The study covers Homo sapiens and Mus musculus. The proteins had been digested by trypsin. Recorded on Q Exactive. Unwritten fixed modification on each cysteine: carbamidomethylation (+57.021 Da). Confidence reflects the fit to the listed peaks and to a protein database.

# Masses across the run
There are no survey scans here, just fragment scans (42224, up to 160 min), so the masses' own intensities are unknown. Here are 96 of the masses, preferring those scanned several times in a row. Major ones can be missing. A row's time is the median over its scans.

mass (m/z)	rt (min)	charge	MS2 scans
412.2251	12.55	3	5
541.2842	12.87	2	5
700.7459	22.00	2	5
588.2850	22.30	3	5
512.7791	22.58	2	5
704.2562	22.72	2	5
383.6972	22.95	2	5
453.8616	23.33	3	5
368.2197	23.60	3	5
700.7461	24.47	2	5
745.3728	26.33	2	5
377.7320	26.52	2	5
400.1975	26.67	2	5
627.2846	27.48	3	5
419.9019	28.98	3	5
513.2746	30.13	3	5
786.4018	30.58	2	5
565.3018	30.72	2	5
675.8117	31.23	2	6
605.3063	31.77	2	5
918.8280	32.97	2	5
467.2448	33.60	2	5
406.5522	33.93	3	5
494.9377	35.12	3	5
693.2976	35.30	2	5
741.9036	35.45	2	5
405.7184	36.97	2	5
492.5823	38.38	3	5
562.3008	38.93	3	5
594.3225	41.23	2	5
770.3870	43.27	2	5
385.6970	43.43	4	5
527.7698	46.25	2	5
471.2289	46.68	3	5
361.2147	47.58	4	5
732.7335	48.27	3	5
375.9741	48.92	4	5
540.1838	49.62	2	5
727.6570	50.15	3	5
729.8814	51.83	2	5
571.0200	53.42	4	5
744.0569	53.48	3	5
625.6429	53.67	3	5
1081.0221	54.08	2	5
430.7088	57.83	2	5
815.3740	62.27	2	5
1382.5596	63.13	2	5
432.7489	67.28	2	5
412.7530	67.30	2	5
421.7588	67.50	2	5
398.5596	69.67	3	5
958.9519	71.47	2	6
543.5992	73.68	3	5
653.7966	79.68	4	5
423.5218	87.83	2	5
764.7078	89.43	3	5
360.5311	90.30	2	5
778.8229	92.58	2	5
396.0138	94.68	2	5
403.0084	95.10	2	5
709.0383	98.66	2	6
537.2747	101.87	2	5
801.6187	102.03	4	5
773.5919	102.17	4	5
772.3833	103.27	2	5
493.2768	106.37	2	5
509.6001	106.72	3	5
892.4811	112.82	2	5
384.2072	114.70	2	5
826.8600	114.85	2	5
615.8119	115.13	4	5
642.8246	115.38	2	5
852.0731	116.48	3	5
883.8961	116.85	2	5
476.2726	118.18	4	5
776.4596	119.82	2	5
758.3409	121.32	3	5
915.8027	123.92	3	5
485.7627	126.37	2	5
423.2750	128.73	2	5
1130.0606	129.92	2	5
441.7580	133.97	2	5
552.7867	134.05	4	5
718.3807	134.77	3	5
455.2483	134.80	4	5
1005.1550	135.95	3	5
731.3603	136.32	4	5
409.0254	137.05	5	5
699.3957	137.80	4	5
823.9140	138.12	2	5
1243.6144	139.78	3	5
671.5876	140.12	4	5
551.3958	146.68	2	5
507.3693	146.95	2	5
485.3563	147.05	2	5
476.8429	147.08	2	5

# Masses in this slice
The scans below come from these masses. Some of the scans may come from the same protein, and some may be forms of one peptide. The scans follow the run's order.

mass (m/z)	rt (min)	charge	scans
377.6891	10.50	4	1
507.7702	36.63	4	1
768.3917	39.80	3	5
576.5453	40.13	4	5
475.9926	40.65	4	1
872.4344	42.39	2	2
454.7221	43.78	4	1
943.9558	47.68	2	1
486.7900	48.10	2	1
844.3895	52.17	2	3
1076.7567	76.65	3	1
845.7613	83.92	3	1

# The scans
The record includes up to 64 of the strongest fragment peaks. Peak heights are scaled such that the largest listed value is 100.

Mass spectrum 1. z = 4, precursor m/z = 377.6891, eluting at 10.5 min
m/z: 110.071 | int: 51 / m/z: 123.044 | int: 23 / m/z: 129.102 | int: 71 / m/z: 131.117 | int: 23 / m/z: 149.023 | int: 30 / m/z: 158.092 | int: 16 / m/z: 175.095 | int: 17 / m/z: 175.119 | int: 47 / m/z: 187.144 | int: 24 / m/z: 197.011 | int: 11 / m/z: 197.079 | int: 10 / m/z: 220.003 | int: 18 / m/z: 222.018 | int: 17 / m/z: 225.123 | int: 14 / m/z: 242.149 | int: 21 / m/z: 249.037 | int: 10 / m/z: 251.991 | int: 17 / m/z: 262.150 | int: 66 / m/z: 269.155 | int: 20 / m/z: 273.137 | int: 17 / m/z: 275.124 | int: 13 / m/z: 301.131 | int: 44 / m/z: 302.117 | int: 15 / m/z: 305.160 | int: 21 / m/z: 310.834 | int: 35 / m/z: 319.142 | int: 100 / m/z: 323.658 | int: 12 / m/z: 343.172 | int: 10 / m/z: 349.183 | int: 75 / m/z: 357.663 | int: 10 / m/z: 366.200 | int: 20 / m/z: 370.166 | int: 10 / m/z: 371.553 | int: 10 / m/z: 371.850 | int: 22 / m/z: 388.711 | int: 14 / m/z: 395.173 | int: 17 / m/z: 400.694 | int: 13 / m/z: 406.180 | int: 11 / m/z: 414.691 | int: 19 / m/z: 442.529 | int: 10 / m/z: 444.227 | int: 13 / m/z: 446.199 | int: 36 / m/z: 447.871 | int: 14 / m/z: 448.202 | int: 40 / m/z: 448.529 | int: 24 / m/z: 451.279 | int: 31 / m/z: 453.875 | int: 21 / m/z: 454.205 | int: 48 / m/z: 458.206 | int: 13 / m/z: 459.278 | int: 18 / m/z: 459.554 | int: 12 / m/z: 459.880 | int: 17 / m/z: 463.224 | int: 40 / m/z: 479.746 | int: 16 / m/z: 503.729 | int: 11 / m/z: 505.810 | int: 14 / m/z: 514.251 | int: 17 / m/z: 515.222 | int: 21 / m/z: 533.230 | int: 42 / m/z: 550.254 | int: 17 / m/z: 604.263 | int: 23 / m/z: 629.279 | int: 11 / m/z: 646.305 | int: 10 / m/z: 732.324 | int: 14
Peak assignments: y1 at 175.12, y2 at 262.15, y3 at 349.18, y3 2+ at 175.10, y4 at 463.22, y5 at 550.25, b2 at 242.15, b7 2+ at 444.23, b8 2+ at 479.75, y1-NH3 at 158.09, y4-NH3 at 446.20, y5-NH3 at 533.23, y6-NH3 at 604.26, y7-NH3 at 732.32, y9-NH3 2+ at 503.73, b2-NH3 at 225.12, b9-H2O 2+ at 514.25, H immonium at 110.07
Peptide candidates:
1. IQKDHHQASNSSR, probability 0.99

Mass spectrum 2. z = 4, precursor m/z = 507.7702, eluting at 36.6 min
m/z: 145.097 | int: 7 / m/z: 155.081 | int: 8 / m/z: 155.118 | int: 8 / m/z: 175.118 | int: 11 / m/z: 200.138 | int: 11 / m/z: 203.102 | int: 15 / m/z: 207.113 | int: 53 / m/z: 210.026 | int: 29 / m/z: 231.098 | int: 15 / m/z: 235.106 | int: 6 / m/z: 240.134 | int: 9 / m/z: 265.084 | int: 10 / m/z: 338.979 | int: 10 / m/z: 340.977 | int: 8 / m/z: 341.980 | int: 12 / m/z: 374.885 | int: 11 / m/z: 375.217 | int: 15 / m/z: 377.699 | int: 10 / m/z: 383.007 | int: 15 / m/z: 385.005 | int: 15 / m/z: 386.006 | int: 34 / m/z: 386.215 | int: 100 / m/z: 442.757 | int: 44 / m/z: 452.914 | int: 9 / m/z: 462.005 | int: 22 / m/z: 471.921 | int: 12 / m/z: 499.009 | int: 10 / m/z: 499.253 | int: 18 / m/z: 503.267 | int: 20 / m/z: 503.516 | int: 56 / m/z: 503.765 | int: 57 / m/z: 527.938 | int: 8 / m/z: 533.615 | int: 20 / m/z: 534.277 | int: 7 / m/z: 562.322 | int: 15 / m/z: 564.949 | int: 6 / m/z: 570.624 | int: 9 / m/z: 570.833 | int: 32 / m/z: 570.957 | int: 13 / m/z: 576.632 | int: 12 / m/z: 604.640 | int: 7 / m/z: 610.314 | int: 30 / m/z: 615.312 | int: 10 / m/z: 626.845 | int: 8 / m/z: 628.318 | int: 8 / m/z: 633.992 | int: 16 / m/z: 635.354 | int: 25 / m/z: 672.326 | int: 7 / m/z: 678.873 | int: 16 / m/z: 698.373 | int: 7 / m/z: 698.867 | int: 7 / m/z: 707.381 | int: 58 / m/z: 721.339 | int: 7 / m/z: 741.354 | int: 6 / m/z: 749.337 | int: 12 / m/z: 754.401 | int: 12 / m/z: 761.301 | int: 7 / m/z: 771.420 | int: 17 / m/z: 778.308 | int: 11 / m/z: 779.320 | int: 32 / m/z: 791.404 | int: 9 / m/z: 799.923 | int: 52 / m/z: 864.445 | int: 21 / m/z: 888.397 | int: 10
Peak assignments: y1 at 175.12, y7 at 771.42, y7 2+ at 386.22, y8 2+ at 442.76, y10 2+ at 570.83, y11 2+ at 635.35, y12 2+ at 678.87, y12 3+ at 452.91, y13 2+ at 707.38, y13 3+ at 471.92, y15 2+ at 799.92, y15 3+ at 533.62, y16 2+ at 864.45, y16 3+ at 576.63, y17 3+ at 610.31, y18 3+ at 633.99, b2 at 200.14, b6 at 615.31, b7 at 672.33, b9 at 888.40, y7-NH3 at 754.40, y7-NH3 2+ at 377.70, y10-NH3 2+ at 562.32, y11-NH3 2+ at 626.85, y13-H2O 2+ at 698.37, y13-NH3 2+ at 698.87, y15-NH3 2+ at 791.40, b8-H2O at 741.35, precursor-H2O 4+ at 503.27, precursor-NH3 4+ at 503.52, int(PG) at 155.08, int(TE-CO) at 203.10, int(TE) at 231.10, precursor-NH3 4+ M+1 at 503.77
Peptide candidates:
1. KATEGQGSEQKIPGATNRR, probability 0.99

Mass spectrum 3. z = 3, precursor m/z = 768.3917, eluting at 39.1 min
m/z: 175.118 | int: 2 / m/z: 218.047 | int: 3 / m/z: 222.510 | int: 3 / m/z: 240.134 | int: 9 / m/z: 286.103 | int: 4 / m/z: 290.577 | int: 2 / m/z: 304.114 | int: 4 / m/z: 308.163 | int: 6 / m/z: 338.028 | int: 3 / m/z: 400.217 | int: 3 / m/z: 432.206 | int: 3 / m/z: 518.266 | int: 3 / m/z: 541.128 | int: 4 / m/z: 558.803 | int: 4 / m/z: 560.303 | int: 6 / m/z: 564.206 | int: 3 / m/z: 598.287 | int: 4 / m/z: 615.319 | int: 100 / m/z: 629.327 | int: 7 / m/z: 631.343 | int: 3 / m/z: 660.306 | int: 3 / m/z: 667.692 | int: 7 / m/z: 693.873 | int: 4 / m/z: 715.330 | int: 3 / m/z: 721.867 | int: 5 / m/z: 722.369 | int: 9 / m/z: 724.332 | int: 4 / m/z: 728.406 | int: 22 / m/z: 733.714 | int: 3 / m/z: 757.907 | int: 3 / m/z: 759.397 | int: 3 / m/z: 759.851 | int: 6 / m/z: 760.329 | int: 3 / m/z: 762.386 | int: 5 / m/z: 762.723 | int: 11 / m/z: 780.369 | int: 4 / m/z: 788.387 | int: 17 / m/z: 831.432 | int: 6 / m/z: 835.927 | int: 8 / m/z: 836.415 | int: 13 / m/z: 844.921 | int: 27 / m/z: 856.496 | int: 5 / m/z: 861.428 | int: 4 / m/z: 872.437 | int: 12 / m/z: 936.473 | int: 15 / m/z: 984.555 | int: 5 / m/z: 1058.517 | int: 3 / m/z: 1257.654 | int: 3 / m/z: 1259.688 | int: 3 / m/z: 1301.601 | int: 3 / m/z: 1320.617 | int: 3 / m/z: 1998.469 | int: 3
Peak assignments: y1 at 175.12, y5 at 518.27, y6 at 615.32, y6 2+ at 308.16, y7 at 728.41, y8 at 856.50, y9 at 984.56, y12 at 1257.65, y12 2+ at 629.33, y14 2+ at 721.87, y17 2+ at 872.44, y18 2+ at 936.47, b3 at 304.11, b4 at 432.21, b5 at 560.30, b6 at 631.34, b8 at 861.43, b13 2+ at 660.31, b14 2+ at 724.33, b15 2+ at 788.39, b16 2+ at 844.92, y6-NH3 at 598.29, b3-H2O at 286.10, b13-H2O at 1301.60, b14-H2O 2+ at 715.33, b16-H2O 2+ at 835.93, b16-NH3 2+ at 836.42, precursor-H2O 3+ at 762.39, precursor-NH3 3+ at 762.72
Peptide candidates:
1. SSEKKATEGQGSEQKIPGATNR, probability 0.99

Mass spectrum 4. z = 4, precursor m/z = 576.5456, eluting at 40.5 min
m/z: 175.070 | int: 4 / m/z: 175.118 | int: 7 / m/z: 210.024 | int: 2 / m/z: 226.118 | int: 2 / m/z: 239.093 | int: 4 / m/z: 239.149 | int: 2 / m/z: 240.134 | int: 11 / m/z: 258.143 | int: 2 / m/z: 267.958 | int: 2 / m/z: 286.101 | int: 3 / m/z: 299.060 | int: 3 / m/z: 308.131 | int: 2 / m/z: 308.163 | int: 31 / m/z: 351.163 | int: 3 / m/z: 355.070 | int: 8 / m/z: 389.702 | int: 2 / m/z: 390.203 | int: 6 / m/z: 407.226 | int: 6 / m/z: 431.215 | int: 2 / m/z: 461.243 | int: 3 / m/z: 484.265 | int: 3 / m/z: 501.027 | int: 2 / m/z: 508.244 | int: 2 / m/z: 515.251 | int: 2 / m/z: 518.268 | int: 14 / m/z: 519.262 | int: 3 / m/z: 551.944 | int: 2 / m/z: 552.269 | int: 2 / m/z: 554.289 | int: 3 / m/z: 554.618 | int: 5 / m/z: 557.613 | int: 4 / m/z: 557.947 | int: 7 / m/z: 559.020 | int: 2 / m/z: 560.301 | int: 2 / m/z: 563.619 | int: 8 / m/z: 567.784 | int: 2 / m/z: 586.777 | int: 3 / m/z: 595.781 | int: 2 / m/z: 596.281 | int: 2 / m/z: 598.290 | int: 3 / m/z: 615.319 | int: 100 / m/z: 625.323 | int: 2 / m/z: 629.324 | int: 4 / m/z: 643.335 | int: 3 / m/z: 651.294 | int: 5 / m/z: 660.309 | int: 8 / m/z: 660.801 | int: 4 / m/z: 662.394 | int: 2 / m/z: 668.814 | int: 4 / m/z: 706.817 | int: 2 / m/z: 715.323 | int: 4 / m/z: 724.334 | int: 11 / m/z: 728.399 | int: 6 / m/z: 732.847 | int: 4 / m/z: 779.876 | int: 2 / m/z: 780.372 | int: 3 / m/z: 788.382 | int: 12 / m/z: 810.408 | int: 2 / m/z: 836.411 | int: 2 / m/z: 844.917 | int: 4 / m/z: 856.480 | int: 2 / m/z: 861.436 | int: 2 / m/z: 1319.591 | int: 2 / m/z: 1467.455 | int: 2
The same neutral mass as scan 3, at another charge. Shared peaks include scan 3's b15 2+, b16 2+, y1, y5, y6, y6 2+, y7 and y12 2+.
Peak assignments: y1 at 175.12, y3 at 390.20, y4 at 461.24, y5 at 518.27, y6 at 615.32, y6 2+ at 308.16, y7 at 728.40, y12 2+ at 629.32, b2 at 175.07, b5 at 560.30, b8 at 861.44, b8 2+ at 431.22, b11 2+ at 552.27, b12 2+ at 595.78, b13 at 1319.59, b13 2+ at 660.31, b14 2+ at 724.33, b15 2+ at 788.38, b16 2+ at 844.92, b16 3+ at 563.62, y6-NH3 at 598.29, y9-NH3 2+ at 484.27, b3-H2O at 286.10, b10-NH3 2+ at 515.25, b12-H2O 2+ at 586.78, b13-H2O 2+ at 651.29, b14-H2O 2+ at 715.32, b15-NH3 2+ at 779.88, b16-NH3 2+ at 836.41, int(PGA) at 226.12, int(EK-H2O) at 240.13, int(EK) at 258.14, b12 2+ M+1 at 596.28, b15-NH3 2+ M+1 at 780.37
Peptide candidates:
1. SSEKKATEGQGSEQKIPGATNR, probability 0.99

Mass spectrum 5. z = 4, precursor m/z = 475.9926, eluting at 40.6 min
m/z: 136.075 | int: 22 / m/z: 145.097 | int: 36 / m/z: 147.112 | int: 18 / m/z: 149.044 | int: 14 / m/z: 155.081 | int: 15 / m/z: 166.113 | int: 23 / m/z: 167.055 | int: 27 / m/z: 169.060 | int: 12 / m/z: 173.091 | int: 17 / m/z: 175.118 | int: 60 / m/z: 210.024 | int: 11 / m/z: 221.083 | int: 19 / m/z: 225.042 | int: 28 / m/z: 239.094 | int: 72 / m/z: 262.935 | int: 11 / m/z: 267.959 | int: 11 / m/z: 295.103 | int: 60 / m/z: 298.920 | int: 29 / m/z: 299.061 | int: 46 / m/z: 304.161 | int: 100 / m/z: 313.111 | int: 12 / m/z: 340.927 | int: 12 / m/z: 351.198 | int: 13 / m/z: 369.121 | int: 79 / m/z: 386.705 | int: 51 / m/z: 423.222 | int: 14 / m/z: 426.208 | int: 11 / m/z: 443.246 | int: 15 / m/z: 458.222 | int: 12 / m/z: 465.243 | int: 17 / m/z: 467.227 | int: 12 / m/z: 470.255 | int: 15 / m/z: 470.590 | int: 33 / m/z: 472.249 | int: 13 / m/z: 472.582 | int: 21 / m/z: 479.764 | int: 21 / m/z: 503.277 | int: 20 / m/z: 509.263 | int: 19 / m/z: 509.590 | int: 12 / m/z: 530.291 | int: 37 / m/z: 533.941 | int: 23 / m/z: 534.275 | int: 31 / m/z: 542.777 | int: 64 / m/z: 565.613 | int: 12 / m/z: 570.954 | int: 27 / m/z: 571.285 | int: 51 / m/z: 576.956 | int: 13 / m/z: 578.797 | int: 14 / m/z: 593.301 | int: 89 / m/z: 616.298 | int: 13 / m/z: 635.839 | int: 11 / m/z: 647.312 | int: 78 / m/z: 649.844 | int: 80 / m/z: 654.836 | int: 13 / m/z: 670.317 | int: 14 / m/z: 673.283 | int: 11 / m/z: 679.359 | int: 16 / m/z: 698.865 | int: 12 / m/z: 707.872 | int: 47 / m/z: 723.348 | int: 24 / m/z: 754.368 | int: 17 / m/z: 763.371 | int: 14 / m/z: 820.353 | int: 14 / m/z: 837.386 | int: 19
Peak assignments: y1 at 175.12, y2 2+ at 166.11, y7 2+ at 386.71, y8 2+ at 443.25, y11 2+ at 635.84, y12 2+ at 679.36, y13 2+ at 707.87, y13 3+ at 472.25, y15 3+ at 533.94, y16 3+ at 576.96, b2 at 173.09, y13-H2O 2+ at 698.87, b2-H2O at 155.08, a2 at 145.10, y13 3+ M+1 at 472.58, y15 3+ M+1 at 534.28
Peptide candidates:
1. ATEGQGSEQKIPGATN(deam)RR, probability 0.95

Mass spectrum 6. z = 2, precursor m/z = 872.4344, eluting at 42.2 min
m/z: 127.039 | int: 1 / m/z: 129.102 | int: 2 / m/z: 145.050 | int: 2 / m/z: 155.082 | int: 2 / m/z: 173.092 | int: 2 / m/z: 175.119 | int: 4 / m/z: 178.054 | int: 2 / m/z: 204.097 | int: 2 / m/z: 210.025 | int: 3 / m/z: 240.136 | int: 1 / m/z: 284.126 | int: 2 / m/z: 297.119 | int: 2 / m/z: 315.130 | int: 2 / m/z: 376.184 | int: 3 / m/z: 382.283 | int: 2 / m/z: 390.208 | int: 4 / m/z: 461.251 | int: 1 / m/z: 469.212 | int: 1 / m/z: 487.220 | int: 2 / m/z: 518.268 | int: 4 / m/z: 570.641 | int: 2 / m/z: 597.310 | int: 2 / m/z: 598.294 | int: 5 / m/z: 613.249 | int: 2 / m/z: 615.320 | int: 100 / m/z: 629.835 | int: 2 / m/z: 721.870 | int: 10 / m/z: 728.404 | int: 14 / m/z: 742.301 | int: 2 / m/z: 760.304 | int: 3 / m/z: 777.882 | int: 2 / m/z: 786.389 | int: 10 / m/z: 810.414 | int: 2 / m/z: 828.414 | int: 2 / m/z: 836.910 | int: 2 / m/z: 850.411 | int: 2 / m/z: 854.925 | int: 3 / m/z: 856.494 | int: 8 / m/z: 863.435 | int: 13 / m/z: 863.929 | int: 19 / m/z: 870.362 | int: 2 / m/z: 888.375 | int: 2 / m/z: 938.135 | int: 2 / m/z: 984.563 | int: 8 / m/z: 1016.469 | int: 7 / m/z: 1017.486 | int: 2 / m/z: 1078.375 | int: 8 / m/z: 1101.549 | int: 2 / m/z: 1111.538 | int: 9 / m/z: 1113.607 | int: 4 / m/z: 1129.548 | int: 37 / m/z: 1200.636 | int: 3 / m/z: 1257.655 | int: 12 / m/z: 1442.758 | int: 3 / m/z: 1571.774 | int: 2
Against scan 3, the neutral mass is about 559.30 Da lighter. The peaks in common include scan 3's y1, y5, y6, y7, y8, y9, y12 and y14 2+.
Peak assignments: y1 at 175.12, y3 at 390.21, y4 at 461.25, y5 at 518.27, y6 at 615.32, y7 at 728.40, y8 at 856.49, y9 at 984.56, y10 at 1113.61, y11 at 1200.64, y12 at 1257.66, y14 at 1442.76, y14 2+ at 721.87, y15 at 1571.77, y15 2+ at 786.39, y16 2+ at 836.91, b2 at 173.09, b5 at 487.22, b8 at 760.30, b9 at 888.38, b10 at 1016.47, b11 at 1129.55, y6-H2O at 597.31, y6-NH3 at 598.29, y15-NH3 2+ at 777.88, y16-NH3 2+ at 828.41, b2-H2O at 155.08, b3-H2O at 284.13, b5-H2O at 469.21, b7-H2O at 613.25, b8-H2O at 742.30, b9-H2O at 870.36, b11-H2O at 1111.54, a11 at 1101.55, precursor-H2O 2+ at 863.44, precursor-NH3 2+ at 863.93, int(EGQ-H2O) at 297.12, int(EGQ) at 315.13
Peptide candidates:
1. ATEGQGSEQKIPGATNR, probability 0.99

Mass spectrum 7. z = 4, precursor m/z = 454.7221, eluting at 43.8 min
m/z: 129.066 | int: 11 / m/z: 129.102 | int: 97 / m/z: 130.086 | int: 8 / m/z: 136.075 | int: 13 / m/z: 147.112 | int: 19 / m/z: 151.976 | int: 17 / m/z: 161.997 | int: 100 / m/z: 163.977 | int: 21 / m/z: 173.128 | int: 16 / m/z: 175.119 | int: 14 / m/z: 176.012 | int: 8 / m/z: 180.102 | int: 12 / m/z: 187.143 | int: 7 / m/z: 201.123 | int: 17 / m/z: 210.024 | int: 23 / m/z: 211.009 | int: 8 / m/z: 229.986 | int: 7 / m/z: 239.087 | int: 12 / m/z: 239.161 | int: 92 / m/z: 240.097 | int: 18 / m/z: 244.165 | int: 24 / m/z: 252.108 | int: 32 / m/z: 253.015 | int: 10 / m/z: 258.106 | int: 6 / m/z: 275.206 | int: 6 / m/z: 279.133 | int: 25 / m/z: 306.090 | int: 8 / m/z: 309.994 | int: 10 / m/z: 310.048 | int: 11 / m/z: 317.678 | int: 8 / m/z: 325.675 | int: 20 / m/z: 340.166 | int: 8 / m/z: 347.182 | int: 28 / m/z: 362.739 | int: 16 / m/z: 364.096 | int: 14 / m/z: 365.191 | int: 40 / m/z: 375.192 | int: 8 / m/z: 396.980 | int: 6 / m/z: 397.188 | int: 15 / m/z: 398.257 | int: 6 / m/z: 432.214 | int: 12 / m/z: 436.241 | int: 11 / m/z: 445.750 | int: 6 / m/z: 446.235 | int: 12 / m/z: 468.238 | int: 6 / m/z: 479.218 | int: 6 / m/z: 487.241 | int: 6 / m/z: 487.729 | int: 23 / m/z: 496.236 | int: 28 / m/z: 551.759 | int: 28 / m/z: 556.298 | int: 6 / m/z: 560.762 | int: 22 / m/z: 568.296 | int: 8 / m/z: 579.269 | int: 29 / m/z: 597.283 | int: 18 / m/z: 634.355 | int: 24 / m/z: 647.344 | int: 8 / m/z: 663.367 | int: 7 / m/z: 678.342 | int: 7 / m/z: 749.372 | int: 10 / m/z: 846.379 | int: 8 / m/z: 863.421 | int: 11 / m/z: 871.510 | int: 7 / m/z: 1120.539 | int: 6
Peak assignments: y1 at 147.11, y2 at 275.21, y6 at 634.36, y6 2+ at 317.68, y7 at 749.37, y7 2+ at 375.19, y8 at 863.42, y8 2+ at 432.21, y10 2+ at 560.76, b2 at 252.11, b3 at 365.19, b4 at 496.24, b5 at 597.28, y1-H2O at 129.10, y1-NH3 at 130.09, y9-H2O 2+ at 487.24, y9-NH3 2+ at 487.73, y10-H2O 2+ at 551.76, b3-H2O at 347.18, b5-H2O at 579.27, b6-H2O at 678.34, b6-NH3 2+ at 340.17, a4 at 468.24
Peptide candidates:
1. HNLMTVEQNN(deam)GSSQKK, probability 0.99

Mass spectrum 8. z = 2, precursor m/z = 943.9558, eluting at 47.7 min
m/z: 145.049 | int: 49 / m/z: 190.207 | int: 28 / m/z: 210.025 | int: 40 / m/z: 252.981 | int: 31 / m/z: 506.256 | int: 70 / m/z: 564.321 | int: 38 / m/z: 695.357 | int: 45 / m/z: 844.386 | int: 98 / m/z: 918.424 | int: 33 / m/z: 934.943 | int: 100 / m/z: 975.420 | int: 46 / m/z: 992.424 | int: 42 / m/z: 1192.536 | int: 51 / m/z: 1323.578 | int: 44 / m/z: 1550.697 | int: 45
Peak assignments: y5 at 506.26, y9 at 992.42, y11 at 1192.54, y12 at 1323.58, y14 at 1550.70, y15 2+ at 844.39, b5 at 564.32, b6 at 695.36, precursor-H2O 2+ at 934.94
Peptide candidates:
1. AKHNLMTVEQNN(deam)GSSQK, probability 0.85

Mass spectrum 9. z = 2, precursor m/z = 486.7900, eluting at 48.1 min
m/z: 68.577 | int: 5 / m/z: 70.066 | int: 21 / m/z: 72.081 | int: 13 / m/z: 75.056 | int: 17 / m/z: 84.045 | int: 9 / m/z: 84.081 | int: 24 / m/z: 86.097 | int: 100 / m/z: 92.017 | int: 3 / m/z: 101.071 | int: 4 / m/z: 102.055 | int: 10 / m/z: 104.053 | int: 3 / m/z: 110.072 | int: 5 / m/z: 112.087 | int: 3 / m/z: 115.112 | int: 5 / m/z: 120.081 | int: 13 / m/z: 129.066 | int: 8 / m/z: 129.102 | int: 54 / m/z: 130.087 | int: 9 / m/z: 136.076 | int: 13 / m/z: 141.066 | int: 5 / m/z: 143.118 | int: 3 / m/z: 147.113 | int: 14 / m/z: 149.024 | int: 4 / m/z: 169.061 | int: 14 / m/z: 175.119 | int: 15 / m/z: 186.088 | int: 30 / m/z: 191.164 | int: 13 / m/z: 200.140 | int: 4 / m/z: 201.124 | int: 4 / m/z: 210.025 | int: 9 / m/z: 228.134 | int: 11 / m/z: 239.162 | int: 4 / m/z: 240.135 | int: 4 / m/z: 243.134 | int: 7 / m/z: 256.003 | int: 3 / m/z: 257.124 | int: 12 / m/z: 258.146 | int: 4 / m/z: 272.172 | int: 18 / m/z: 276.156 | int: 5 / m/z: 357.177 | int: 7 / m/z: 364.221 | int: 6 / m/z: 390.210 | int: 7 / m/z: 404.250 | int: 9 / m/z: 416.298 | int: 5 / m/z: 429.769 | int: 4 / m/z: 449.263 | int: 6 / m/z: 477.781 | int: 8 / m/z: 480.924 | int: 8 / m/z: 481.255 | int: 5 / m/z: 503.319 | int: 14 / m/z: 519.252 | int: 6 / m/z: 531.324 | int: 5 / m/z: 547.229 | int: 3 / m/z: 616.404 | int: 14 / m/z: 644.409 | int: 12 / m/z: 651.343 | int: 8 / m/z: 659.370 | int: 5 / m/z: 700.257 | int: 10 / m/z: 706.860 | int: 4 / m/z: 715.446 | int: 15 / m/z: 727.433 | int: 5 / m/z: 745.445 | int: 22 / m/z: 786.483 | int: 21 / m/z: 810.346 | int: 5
Peak assignments: y1 at 147.11, y2 at 276.16, y3 at 404.25, y4 at 503.32, y5 at 616.40, y6 at 745.45, y7 2+ at 429.77, b3 at 228.13, b4 at 357.18, y1-H2O at 129.10, y1-NH3 at 130.09, y2-H2O at 258.15, y6-H2O at 727.43, y6-H2O 2+ at 364.22, a3 at 200.14, precursor-H2O 2+ at 477.78, V immonium at 72.08, E-H2O immonium at 84.05, K-NH3 immonium at 84.08, L/I immonium at 86.10, E immonium at 102.06
Peptide candidates:
1. GGIEIVKEK, probability 0.99
Probable co-eluting peptide: GQAALDRLK/2 at m/z 486.28, with b2 at 186.09, b3 at 257.12, y3 at 416.30, y4 at 531.32, y5 at 644.41, y6 at 715.45, y7 at 786.48

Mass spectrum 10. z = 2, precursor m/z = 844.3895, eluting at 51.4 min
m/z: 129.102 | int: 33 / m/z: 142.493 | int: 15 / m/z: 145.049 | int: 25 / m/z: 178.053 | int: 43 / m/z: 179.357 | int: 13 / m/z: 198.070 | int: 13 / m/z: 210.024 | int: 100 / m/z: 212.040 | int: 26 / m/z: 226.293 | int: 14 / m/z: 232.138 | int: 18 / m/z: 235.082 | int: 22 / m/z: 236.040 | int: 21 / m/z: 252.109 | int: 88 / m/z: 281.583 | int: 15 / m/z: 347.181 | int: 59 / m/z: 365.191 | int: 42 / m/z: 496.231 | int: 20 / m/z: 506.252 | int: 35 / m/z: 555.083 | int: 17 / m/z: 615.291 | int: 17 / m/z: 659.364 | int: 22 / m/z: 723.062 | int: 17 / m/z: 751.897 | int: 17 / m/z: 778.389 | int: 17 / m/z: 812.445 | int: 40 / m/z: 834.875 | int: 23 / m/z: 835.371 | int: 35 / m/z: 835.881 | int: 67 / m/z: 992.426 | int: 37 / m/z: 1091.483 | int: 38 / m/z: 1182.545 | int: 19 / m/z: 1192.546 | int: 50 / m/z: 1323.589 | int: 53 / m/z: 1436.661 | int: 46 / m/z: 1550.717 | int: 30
Relative to scan 7, this peptide measures about 128.09 Da lighter. The peaks in common include that scan's b2, b3 and b4. Shifted by that mass: that scan's y6 to 506.25 (y5 here).
Peak assignments: y5 at 506.25, y9 at 992.43, y10 at 1091.48, y11 at 1192.55, y12 at 1323.59, y13 at 1436.66, y14 at 1550.72, b2 at 252.11, b3 at 365.19, b4 at 496.23, y1-H2O at 129.10, b2-NH3 at 235.08, b3-H2O at 347.18, precursor-H2O 2+ at 835.37, precursor-NH3 2+ at 835.88
Peptide candidates:
1. HNLMTVEQNN(deam)GSSQK, probability 0.95

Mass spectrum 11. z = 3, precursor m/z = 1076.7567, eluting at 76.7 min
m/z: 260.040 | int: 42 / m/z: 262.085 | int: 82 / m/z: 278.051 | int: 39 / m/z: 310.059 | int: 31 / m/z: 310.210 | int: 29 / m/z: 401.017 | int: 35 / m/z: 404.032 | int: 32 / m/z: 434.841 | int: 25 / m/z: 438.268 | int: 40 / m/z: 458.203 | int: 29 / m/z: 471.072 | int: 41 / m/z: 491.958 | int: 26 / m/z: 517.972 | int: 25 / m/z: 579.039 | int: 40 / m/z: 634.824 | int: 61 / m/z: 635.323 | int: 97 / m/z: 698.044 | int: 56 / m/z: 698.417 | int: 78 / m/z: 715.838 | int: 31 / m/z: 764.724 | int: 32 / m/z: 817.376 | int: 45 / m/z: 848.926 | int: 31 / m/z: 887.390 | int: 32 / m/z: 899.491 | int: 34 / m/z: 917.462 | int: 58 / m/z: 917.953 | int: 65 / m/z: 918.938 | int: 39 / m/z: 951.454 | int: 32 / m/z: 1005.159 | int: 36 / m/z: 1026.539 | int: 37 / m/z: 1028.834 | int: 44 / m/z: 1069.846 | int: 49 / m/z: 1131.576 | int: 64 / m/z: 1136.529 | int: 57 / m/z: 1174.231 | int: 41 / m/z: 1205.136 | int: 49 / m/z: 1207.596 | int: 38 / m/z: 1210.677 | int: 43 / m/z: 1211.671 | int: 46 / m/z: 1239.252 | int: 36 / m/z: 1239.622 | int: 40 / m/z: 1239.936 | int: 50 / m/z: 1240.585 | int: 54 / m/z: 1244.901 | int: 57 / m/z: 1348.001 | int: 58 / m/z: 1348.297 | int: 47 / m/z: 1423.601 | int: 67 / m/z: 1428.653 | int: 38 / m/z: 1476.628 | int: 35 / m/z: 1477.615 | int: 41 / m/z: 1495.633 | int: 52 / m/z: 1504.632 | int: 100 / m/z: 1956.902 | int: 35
Peak assignments: -
Peptide candidates: no reliable match

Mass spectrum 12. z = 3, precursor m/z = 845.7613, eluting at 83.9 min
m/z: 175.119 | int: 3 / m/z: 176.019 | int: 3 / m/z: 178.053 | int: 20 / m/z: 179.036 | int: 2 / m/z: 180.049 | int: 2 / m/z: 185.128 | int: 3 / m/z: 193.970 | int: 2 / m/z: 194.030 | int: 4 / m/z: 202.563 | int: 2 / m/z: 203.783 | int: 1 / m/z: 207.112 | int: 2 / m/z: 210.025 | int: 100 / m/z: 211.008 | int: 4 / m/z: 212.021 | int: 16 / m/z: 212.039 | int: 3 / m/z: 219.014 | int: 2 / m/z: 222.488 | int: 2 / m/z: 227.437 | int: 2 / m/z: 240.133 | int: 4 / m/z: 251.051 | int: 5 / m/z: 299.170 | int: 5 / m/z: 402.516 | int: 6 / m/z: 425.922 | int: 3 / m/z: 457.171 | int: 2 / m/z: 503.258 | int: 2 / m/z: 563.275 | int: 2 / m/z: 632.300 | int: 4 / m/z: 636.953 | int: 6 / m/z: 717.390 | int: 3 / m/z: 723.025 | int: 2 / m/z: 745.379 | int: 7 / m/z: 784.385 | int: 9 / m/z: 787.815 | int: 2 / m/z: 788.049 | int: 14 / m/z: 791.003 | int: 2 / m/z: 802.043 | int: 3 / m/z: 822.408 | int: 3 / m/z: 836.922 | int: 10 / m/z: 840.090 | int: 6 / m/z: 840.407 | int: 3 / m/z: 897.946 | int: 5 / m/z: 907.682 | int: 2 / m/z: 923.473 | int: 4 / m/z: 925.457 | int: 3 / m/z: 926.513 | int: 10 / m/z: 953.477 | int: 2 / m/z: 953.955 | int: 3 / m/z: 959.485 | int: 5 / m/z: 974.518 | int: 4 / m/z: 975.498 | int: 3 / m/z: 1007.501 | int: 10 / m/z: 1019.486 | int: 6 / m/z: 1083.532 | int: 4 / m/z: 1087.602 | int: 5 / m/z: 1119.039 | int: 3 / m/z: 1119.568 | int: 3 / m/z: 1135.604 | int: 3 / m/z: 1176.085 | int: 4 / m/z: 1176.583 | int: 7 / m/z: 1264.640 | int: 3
Peak assignments: y1 at 175.12, y4 at 503.26, y5 at 632.30, y6 at 745.38, y8 at 1007.50, y9 at 1135.60, y10 at 1264.64, y15 2+ at 897.95, y17 2+ at 1019.49, y18 2+ at 1083.53, y19 2+ at 1119.04, y20 2+ at 1176.09, y20 3+ at 784.39, b2 at 185.13, b3 at 299.17, b9-H2O at 953.48, b11-H2O 2+ at 563.28, precursor-NH3 3+ at 840.09, y20 2+ M+1 at 1176.58
Peptide candidates:
1. AINAKDQTEATQEKYVLEEAQR, probability 0.99

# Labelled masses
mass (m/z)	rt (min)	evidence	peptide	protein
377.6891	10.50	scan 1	IQKDHHQASNSSR	DKK1
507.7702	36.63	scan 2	KATEGQGSEQKIPGATNRR	SERPINC1 of Bos taurus, a contaminant
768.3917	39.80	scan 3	SSEKKATEGQGSEQKIPGATNR	SERPINC1 of Bos taurus, a contaminant
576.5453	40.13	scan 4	SSEKKATEGQGSEQKIPGATNR	SERPINC1 of Bos taurus, a contaminant
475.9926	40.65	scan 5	ATEGQGSEQKIPGATN(deam)RR	SERPINC1 of Bos taurus, a contaminant
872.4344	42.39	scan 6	ATEGQGSEQKIPGATNR	SERPINC1 of Bos taurus, a contaminant
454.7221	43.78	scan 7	HNLMTVEQNN(deam)GSSQKK	PRP4K
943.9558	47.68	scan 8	AKHNLMTVEQNN(deam)GSSQK	PRP4K
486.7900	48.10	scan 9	GGIEIVKEK	PRP4K
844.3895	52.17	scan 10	HNLMTVEQNN(deam)GSSQK	PRP4K
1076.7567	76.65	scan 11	no label	-
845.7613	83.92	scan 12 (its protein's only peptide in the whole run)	AINAKDQTEATQEKYVLEEAQR	OSBPL8 (rests on one peptide)

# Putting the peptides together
- Scans 2, 3, 4, 5 and 6: 4 peptides of Antithrombin-III (SERPINC1, P41361, Bos taurus), a common contaminant. These scans cover residues 58-80 of its 465 residues.
- Scans 7, 8, 9 and 10: 4 peptides of Serine/threonine-protein kinase PRP4 homolog (PRP4K, Q13523). These scans cover residues 203-211 and 609-626 of its 1007 residues.